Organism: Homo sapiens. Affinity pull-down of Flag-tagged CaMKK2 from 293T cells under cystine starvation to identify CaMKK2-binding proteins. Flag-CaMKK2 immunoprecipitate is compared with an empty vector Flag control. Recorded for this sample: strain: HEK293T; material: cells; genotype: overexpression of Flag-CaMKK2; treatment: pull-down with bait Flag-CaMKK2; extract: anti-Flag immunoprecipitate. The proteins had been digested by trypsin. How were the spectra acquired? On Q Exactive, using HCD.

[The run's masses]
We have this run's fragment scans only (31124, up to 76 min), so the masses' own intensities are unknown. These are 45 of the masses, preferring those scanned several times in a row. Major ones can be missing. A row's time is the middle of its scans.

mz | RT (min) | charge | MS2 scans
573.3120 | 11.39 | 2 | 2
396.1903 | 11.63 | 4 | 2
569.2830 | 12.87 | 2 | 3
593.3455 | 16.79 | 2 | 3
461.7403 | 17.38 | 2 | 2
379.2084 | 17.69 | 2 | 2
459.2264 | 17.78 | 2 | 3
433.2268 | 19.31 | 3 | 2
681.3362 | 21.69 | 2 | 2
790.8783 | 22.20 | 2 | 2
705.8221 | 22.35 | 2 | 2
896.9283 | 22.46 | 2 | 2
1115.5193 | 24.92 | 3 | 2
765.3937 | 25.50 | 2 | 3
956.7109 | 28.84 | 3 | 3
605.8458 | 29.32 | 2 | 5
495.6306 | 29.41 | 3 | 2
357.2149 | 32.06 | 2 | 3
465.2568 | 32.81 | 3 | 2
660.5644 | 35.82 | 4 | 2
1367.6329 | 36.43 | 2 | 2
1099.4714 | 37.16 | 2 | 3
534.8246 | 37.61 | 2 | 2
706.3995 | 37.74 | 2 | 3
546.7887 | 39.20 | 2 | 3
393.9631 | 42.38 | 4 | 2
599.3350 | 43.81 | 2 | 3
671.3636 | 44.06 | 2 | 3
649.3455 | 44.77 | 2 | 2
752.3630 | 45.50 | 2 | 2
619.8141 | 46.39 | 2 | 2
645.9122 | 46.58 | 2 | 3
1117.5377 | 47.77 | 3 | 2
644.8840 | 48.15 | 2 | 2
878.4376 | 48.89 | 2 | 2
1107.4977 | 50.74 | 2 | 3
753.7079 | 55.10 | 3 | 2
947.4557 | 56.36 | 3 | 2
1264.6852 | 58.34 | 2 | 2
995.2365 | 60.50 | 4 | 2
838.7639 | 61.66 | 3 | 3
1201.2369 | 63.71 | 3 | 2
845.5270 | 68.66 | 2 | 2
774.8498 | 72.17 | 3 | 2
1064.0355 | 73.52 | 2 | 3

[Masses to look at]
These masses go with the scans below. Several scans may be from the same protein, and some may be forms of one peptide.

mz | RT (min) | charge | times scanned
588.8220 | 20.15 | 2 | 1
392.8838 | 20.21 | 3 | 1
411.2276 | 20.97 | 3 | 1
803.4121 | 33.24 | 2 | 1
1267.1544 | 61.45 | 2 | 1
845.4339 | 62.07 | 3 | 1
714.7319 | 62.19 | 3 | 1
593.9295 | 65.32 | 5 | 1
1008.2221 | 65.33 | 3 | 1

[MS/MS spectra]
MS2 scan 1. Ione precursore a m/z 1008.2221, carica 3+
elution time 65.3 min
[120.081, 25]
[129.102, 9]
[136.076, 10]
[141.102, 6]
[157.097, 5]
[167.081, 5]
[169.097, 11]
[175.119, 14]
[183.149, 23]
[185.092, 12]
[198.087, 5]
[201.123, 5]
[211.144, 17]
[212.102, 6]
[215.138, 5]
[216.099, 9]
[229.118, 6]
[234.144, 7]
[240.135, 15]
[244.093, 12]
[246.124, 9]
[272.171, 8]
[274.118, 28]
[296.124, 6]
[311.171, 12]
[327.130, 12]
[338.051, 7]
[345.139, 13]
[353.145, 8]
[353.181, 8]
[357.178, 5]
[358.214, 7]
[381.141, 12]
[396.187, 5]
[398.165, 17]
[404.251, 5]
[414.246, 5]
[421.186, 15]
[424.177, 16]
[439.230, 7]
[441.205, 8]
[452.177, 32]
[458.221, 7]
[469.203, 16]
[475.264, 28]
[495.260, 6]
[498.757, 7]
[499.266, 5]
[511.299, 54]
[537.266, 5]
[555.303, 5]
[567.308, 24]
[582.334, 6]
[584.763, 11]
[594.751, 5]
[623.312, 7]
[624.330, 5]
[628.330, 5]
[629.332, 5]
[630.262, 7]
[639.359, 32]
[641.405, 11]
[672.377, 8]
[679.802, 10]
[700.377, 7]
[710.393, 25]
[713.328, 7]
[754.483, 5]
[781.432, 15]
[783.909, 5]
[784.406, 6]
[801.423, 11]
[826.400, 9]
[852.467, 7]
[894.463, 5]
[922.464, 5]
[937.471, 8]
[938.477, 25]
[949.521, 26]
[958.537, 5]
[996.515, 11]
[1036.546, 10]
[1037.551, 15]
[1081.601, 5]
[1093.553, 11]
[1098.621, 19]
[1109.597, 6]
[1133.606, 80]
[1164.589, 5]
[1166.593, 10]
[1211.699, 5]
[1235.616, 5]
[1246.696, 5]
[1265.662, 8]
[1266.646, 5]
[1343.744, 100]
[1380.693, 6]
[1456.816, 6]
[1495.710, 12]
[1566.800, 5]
Sequence: (cam)-GPDAAPFLLGLLTNELPLPSPAAAGAPPAAR
Est. probability: 50%
Lower-ranked matches: GPD(cam)AAPFLLGLLTNELPLPSPAAAGAPPAAR (15%)
Explained peaks, taking the likeliest candidate: 175.119 (y1), 414.246 (y4), 511.299 (y5), 582.334 (y6), 639.359 (y7), 710.393 (y8), 781.432 (y9), 852.467 (y10), 949.521 (y11), 475.264 (y11²⁺), 1036.546 (y12), 1133.606 (y13), 567.308 (y13²⁺), 1246.696 (y14), 1343.744 (y15), 672.377 (y15²⁺), 1456.816 (y16), 212.102 (b2), 327.130 (b3), 398.165 (b4), 469.203 (b5), 713.328 (b7), 826.400 (b8), 996.515 (b10), 1109.597 (b11), 1566.800 (b15), 1081.601 (a11), 141.102 (internal-AP-CO), 157.097 (internal-PS-CO), 167.081 (internal-PS-H2O), 169.097 (internal-AP), 183.149 (internal-LP-CO), 185.092 (internal-PS), 198.087 (internal-TN-H2O), 211.144 (internal-LP), 215.138 (internal-LT), 216.099 (internal-TN), 240.135 (internal-AAP), 244.093 (internal-NE), 311.171 (internal-PAAA), 345.139 (internal-TNE), 353.181 (internal-PSPA), 357.178 (internal-NEL), 358.214 (internal-PFL), 439.230 (internal-PAAAGA), 458.221 (internal-LTNE), 641.405 (internal-PFLLGL), 120.081 (F immonium)

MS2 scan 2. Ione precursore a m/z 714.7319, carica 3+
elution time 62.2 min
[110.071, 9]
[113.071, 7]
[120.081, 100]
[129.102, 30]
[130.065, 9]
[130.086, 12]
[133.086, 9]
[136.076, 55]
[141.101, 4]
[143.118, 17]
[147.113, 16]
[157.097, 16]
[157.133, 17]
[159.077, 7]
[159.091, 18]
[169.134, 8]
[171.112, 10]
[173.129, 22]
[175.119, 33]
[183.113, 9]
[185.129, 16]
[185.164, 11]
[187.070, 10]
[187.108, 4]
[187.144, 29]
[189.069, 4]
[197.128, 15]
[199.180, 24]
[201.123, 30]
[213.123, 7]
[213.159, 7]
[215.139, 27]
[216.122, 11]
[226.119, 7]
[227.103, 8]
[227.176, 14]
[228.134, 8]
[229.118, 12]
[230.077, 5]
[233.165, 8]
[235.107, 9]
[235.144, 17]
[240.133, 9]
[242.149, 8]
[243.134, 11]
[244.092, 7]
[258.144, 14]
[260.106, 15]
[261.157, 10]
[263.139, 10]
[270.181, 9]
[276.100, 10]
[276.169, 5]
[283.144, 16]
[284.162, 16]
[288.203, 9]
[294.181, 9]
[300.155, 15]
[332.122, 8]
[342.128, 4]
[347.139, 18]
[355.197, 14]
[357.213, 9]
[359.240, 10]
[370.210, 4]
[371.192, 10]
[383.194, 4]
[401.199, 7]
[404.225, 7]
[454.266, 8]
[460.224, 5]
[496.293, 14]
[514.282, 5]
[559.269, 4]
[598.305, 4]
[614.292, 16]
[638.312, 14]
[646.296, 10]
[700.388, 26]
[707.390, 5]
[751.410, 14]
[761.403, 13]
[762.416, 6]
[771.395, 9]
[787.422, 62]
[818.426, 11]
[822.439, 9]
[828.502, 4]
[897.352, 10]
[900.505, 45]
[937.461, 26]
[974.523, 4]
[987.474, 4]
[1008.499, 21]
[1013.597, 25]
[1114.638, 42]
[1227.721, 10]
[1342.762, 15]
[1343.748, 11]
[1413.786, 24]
Sequence: no confident match

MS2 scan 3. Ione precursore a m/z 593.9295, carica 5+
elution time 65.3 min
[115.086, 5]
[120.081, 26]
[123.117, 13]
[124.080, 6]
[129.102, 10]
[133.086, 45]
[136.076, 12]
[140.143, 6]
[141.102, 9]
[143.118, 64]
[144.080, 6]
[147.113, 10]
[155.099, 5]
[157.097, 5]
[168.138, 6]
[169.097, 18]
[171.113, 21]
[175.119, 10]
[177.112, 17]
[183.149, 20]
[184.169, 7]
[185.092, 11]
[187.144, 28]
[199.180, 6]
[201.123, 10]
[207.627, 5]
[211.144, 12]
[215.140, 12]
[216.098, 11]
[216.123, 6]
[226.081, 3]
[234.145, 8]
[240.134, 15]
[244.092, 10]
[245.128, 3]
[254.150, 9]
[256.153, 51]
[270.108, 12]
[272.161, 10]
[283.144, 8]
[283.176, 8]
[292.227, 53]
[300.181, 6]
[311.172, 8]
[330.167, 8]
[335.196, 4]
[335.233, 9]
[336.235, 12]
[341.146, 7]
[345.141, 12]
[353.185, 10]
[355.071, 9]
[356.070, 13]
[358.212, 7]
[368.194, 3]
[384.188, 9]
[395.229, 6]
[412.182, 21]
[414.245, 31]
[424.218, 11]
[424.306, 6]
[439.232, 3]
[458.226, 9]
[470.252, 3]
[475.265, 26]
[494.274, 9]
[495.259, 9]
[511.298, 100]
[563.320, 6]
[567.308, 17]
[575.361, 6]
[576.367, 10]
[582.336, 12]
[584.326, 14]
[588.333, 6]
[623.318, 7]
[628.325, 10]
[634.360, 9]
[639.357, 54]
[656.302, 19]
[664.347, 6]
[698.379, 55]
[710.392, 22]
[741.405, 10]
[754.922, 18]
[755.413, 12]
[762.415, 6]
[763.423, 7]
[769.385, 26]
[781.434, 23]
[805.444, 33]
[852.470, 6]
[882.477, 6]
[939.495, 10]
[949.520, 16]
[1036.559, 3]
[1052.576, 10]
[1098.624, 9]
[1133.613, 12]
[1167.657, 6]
Sequence: GPDAAPFLLGLLTNELPLPSPAAAGAPPAAR
Est. probability: 99%
Explained peaks: 175.119 (y1), 414.245 (y4), 207.627 (y4²⁺), 511.298 (y5), 256.153 (y5²⁺), 582.336 (y6), 639.357 (y7), 710.392 (y8), 781.434 (y9), 852.470 (y10), 949.520 (y11), 475.265 (y11²⁺), 1036.559 (y12), 1133.613 (y13), 567.308 (y13²⁺), 270.108 (b3), 341.146 (b4), 412.182 (b5), 656.302 (b7), 769.385 (b8), 882.477 (b9), 939.495 (b10), 1052.576 (b11), 494.274 (y5-NH3), 384.188 (a5), 240.134 (internal-AAP), 311.172 (internal-PAAA), 345.141 (internal-TNE), 353.185 (internal-PSPA), 358.212 (internal-PFL), 368.194 (internal-PAAAG), 395.229 (internal-PLPS), 424.218 (internal-PSPAA), 439.232 (internal-PAAAGA), 458.226 (internal-LTNE), 495.259 (internal-PSPAAA), 563.320 (internal-PLPSPA), 120.081 (F immonium)

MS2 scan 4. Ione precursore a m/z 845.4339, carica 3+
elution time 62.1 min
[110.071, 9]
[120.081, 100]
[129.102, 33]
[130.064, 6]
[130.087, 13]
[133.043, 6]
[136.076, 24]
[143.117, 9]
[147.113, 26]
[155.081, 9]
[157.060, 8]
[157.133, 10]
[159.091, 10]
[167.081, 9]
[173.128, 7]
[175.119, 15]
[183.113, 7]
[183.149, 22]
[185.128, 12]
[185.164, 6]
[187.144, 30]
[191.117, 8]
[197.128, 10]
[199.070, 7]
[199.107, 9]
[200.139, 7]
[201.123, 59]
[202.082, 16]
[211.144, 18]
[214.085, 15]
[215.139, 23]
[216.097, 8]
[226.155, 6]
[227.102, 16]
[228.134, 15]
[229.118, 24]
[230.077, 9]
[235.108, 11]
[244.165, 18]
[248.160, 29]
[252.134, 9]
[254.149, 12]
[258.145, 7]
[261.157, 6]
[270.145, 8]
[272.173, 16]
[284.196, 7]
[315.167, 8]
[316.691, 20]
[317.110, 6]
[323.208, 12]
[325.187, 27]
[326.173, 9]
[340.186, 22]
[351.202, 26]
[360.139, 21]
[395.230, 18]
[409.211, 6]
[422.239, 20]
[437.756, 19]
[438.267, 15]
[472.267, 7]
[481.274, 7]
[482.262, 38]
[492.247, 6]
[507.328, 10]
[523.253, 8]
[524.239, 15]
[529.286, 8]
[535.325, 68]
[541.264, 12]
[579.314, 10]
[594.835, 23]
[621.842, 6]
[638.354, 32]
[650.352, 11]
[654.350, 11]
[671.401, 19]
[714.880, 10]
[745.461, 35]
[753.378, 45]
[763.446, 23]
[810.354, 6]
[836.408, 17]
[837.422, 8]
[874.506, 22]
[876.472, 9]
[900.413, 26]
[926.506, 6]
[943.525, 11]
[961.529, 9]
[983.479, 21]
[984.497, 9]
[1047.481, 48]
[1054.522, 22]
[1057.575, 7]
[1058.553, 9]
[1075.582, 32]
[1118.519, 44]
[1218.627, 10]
Sequence: DLPPGVALPLESNLAFM(ox)N(deam)GVSFTK
Est. probability: 99%
Explained peaks: 147.113 (y1), 248.160 (y2), 395.230 (y3), 482.262 (y4), 638.354 (y6), 753.378 (y7), 900.413 (y8), 1047.481 (y9), 524.239 (y9²⁺), 1118.519 (y10), 229.118 (b2), 326.173 (b3), 579.314 (b6), 650.352 (b7), 129.102 (y1-H2O), 130.087 (y1-NH3), 983.479 (y9-CH4SO), 492.247 (y9-CH4SO²⁺), 1054.522 (y10-CH4SO), 201.123 (a2), 228.134 (internal-GVA), 252.134 (internal-PPG), 254.149 (internal-PGV), 284.196 (internal-VAL), 315.167 (internal-SNL), 325.187 (internal-PGVA), 340.186 (internal-PLE), 351.202 (internal-PPGV), 422.239 (internal-PPGVA), 535.325 (internal-PPGVAL), 541.264 (internal-PLESN), 654.350 (internal-PLESNL), 120.081 (F immonium)

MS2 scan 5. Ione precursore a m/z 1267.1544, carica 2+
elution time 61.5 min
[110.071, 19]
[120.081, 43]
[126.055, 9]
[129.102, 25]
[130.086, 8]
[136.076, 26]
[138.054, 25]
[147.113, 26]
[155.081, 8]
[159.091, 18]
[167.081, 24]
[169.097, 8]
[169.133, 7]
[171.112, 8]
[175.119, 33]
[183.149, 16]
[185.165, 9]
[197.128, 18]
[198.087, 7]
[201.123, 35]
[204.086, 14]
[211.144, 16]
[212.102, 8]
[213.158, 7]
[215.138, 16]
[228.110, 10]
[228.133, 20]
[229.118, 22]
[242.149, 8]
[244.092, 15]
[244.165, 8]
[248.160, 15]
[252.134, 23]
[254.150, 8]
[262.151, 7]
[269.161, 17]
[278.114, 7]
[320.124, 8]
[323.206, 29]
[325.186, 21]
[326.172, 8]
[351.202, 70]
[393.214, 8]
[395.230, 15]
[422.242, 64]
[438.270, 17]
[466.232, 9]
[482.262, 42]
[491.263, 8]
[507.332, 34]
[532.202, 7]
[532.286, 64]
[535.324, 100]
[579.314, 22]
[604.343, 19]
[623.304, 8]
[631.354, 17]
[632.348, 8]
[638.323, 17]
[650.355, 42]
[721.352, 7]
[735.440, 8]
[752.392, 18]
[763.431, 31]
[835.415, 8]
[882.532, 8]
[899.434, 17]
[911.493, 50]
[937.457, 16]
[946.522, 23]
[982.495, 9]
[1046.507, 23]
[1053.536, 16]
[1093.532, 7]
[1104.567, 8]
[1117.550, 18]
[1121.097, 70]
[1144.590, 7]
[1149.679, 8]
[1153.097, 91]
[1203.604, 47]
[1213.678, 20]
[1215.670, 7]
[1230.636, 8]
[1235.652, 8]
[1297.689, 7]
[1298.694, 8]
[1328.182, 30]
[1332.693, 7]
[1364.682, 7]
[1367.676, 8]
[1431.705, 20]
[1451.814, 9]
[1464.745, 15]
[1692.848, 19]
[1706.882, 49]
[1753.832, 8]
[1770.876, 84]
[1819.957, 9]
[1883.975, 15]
Compared with scan 4, the neutral mass is about 0.99 Da lighter. Recurring here: scan 4's b2, b3, b6, b7, y1, y2, y3 and y4. Shifted by that mass: scan 4's y7 to 752.392, y8 to 899.434, y9 to 1046.507, y10 to 1117.550.
Sequence: DLPPGVALPLESNLAFM(ox)NGVSFTK
Est. probability: 99%
Explained peaks: 147.113 (y1), 248.160 (y2), 395.230 (y3), 482.262 (y4), 752.392 (y7), 899.434 (y8), 1046.507 (y9), 1117.550 (y10), 1230.636 (y11), 1431.705 (y13), 1770.876 (y16), 1883.975 (y17), 1104.567 (y21²⁺), 1153.097 (y22²⁺), 229.118 (b2), 326.172 (b3), 579.314 (b6), 650.355 (b7), 763.431 (b8), 129.102 (y1-H2O), 130.086 (y1-NH3), 982.495 (y9-CH4SO), 1053.536 (y10-CH4SO), 1706.882 (y16-CH4SO), 1753.832 (y16-NH3), 1819.957 (y17-CH4SO), 1121.097 (y22-CH4SO²⁺), 1144.590 (y22-NH3²⁺), 632.348 (b7-H2O), 201.123 (a2), 735.440 (a8), 228.133 (internal-GVA), 252.134 (internal-PPG), 254.150 (internal-PGV), 325.186 (internal-PGVA), 351.202 (internal-PPGV), 422.242 (internal-PPGVA), 438.270 (internal-PGVAL), 535.324 (internal-PPGVAL), 120.081 (F immonium)

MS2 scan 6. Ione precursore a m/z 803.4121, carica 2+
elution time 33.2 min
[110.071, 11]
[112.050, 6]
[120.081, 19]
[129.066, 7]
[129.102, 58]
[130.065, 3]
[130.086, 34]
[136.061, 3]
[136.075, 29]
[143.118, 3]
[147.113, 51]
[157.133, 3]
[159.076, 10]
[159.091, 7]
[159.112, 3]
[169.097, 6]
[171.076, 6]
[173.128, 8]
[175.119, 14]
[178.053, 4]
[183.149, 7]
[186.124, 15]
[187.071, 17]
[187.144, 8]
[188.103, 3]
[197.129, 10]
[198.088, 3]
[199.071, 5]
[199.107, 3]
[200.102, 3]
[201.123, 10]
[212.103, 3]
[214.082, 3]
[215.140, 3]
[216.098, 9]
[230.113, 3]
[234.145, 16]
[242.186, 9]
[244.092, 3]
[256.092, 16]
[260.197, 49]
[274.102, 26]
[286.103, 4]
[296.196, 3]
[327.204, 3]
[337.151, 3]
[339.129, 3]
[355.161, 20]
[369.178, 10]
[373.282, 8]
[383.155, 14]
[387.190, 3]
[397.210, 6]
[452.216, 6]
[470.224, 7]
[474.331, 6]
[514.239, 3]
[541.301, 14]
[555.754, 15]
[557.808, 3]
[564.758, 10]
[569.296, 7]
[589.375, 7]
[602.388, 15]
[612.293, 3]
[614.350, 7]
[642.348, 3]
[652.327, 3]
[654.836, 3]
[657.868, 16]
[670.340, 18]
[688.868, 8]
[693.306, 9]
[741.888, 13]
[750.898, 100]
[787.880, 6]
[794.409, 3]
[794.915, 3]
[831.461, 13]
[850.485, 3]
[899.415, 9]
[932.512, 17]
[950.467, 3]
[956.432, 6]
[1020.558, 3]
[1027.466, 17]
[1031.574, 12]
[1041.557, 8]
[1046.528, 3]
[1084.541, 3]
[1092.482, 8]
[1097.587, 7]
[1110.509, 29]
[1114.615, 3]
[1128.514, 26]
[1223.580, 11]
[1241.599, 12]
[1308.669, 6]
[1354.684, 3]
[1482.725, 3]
Sequence: none found

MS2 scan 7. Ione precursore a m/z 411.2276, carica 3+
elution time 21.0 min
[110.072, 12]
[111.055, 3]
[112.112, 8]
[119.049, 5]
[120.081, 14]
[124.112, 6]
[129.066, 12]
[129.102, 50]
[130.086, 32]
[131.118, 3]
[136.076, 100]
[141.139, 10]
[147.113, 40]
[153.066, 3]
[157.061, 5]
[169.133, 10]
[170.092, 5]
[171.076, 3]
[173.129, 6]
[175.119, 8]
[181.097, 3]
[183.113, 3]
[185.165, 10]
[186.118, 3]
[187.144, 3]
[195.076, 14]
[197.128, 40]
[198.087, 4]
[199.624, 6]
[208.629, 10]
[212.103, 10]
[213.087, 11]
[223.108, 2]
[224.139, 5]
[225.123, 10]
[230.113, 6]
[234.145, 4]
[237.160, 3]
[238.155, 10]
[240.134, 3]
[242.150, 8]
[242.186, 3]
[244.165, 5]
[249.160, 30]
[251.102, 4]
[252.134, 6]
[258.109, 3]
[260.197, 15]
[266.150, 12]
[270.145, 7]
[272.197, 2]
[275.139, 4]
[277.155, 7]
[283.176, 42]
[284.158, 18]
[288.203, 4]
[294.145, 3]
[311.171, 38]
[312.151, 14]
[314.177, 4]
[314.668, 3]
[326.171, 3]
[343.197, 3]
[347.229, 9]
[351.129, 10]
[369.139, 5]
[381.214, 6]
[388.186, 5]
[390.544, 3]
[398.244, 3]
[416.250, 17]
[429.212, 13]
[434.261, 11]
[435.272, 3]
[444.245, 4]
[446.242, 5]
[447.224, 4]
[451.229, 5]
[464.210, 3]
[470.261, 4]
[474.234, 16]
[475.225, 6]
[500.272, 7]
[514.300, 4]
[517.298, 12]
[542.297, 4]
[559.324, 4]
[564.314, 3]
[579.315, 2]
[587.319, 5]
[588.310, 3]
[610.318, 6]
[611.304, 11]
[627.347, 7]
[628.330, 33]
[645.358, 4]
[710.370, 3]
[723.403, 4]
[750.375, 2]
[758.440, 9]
Sequence: (cam)-ALVGGTAPM(ox)TIK
Est. probability: 35%
Explained peaks: 147.113 (y1), 260.197 (y2), 129.066 (b1), 242.150 (b2), 398.244 (b4), 627.347 (b7), 129.102 (y1-H2O), 130.086 (y1-NH3), 242.186 (y2-H2O), 587.319 (y5-H2O), 588.310 (y5-NH3), 224.139 (b2-H2O)

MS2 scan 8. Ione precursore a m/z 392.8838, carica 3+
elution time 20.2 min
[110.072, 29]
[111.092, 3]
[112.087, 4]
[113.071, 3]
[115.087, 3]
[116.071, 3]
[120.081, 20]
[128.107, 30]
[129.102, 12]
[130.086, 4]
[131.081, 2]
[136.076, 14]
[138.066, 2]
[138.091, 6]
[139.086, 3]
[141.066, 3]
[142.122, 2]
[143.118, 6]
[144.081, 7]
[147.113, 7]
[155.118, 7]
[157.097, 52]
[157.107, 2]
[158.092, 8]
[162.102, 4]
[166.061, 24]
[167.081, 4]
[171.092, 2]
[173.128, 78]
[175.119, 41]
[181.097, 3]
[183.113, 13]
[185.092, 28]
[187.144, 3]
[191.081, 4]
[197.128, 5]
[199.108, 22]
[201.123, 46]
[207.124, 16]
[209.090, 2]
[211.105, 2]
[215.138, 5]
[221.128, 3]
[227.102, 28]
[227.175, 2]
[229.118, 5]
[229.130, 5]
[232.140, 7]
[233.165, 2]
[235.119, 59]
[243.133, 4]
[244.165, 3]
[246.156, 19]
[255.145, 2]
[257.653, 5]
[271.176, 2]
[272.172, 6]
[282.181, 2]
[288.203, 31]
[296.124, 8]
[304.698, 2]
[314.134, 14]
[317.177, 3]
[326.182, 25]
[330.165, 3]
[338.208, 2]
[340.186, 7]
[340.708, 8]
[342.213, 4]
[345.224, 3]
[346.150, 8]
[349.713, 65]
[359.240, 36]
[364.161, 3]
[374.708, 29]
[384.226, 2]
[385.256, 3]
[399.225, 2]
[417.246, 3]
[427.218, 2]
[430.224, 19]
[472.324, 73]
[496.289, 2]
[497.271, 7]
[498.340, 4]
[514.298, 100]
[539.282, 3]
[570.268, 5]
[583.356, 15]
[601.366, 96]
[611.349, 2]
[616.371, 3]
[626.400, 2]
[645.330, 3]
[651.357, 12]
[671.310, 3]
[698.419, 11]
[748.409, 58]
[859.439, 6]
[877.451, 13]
Sequence: VTVEPHPELR
Est. probability: 99%
Explained peaks: 175.119 (y1), 288.203 (y2), 417.246 (y3), 514.298 (y4), 257.653 (y4²⁺), 651.357 (y5), 326.182 (y5²⁺), 748.409 (y6), 374.708 (y6²⁺), 877.451 (y7), 539.282 (y9²⁺), 201.123 (b2), 157.107 (y1-H2O), 158.092 (y1-NH3), 271.176 (y2-NH3), 496.289 (y4-H2O), 497.271 (y4-NH3), 317.177 (y5-H2O²⁺), 859.439 (y7-H2O), 430.224 (y7-H2O²⁺), 183.113 (b2-H2O), 282.181 (b3-H2O), 645.330 (b6-H2O), 173.128 (a2), 330.165 (internal-TVE), 340.186 (internal-PEL), 346.150 (internal-EPH-H2O), 364.161 (internal-EPH), 427.218 (internal-TVEP), 110.072 (H immonium), 112.087 (R-NH3 immonium)

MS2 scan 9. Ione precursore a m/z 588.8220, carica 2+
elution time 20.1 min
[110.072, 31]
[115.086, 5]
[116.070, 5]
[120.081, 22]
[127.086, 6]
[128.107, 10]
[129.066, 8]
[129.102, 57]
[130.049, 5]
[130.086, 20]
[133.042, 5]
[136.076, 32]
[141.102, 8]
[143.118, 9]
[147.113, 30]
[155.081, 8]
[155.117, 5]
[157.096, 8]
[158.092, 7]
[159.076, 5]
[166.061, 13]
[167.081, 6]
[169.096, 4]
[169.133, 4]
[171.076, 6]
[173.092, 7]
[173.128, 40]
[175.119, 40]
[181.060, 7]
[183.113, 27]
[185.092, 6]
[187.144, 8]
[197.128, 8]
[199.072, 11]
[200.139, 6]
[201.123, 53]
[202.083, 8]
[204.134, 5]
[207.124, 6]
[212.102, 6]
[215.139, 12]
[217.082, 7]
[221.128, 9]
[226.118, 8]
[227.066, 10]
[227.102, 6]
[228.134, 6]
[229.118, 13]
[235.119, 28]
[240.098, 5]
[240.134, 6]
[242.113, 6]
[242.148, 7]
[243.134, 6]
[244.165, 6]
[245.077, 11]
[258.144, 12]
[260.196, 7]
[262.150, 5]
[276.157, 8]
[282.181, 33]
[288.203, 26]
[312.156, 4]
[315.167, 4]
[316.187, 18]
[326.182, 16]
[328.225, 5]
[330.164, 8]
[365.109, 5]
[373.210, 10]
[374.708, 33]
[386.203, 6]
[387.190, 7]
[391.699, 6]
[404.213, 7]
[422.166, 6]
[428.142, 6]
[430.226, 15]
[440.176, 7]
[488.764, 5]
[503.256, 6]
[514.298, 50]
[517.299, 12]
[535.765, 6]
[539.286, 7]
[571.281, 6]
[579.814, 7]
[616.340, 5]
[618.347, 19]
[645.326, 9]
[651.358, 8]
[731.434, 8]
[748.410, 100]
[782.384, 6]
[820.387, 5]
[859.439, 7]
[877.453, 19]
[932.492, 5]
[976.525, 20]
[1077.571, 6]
The same neutral mass as scan 8, in a different charge state and at about the same time. Recurring here: scan 8's y2, y4, y5, y5²⁺, y6, y6²⁺, y7 and y9²⁺.
Sequence: VTVEPHPELR
Est. probability: 99%
Explained peaks: 175.119 (y1), 288.203 (y2), 514.298 (y4), 651.358 (y5), 326.182 (y5²⁺), 748.410 (y6), 374.708 (y6²⁺), 877.453 (y7), 976.525 (y8), 488.764 (y8²⁺), 1077.571 (y9), 539.286 (y9²⁺), 201.123 (b2), 158.092 (y1-NH3), 859.439 (y7-H2O), 430.226 (y7-H2O²⁺), 183.113 (b2-H2O), 282.181 (b3-H2O), 173.128 (a2), 579.814 (prec-H2O²⁺), 207.124 (internal-PH-CO), 215.139 (internal-EL-CO), 227.102 (internal-EP), 229.118 (internal-VE), 235.119 (internal-PH), 243.134 (internal-EL), 312.156 (internal-TVE-H2O), 330.164 (internal-TVE), 110.072 (H immonium)

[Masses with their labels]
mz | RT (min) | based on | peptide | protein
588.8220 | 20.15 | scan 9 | VTVEPHPELR | IBA57
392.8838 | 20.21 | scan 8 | VTVEPHPELR | IBA57
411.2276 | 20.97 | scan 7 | (cam)-ALVGGTAPM(ox)TIK (only a guess) | TTN, if the peptide is right
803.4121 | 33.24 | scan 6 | unassigned | -
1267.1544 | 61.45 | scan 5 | DLPPGVALPLESNLAFM(ox)NGVSFTK | IBA57
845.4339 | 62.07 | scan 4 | DLPPGVALPLESNLAFM(ox)N(deam)GVSFTK | IBA57
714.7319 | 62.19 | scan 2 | unassigned | -
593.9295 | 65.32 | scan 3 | GPDAAPFLLGLLTNELPLPSPAAAGAPPAAR | IBA57
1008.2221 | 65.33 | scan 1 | (cam)-GPDAAPFLLGLLTNELPLPSPAAAGAPPAAR (uncertain) | IBA57, if the peptide is right

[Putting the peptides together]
- Scans 3, 4, 5, 8 and 9: 3 peptides of Iron-sulfur cluster assembly factor IBA57, mitochondrial (IBA57, Q5T440). These scans cover residues 63-93, 149-158 and 234-257 of its 356 residues. Scan 1 may belong here too.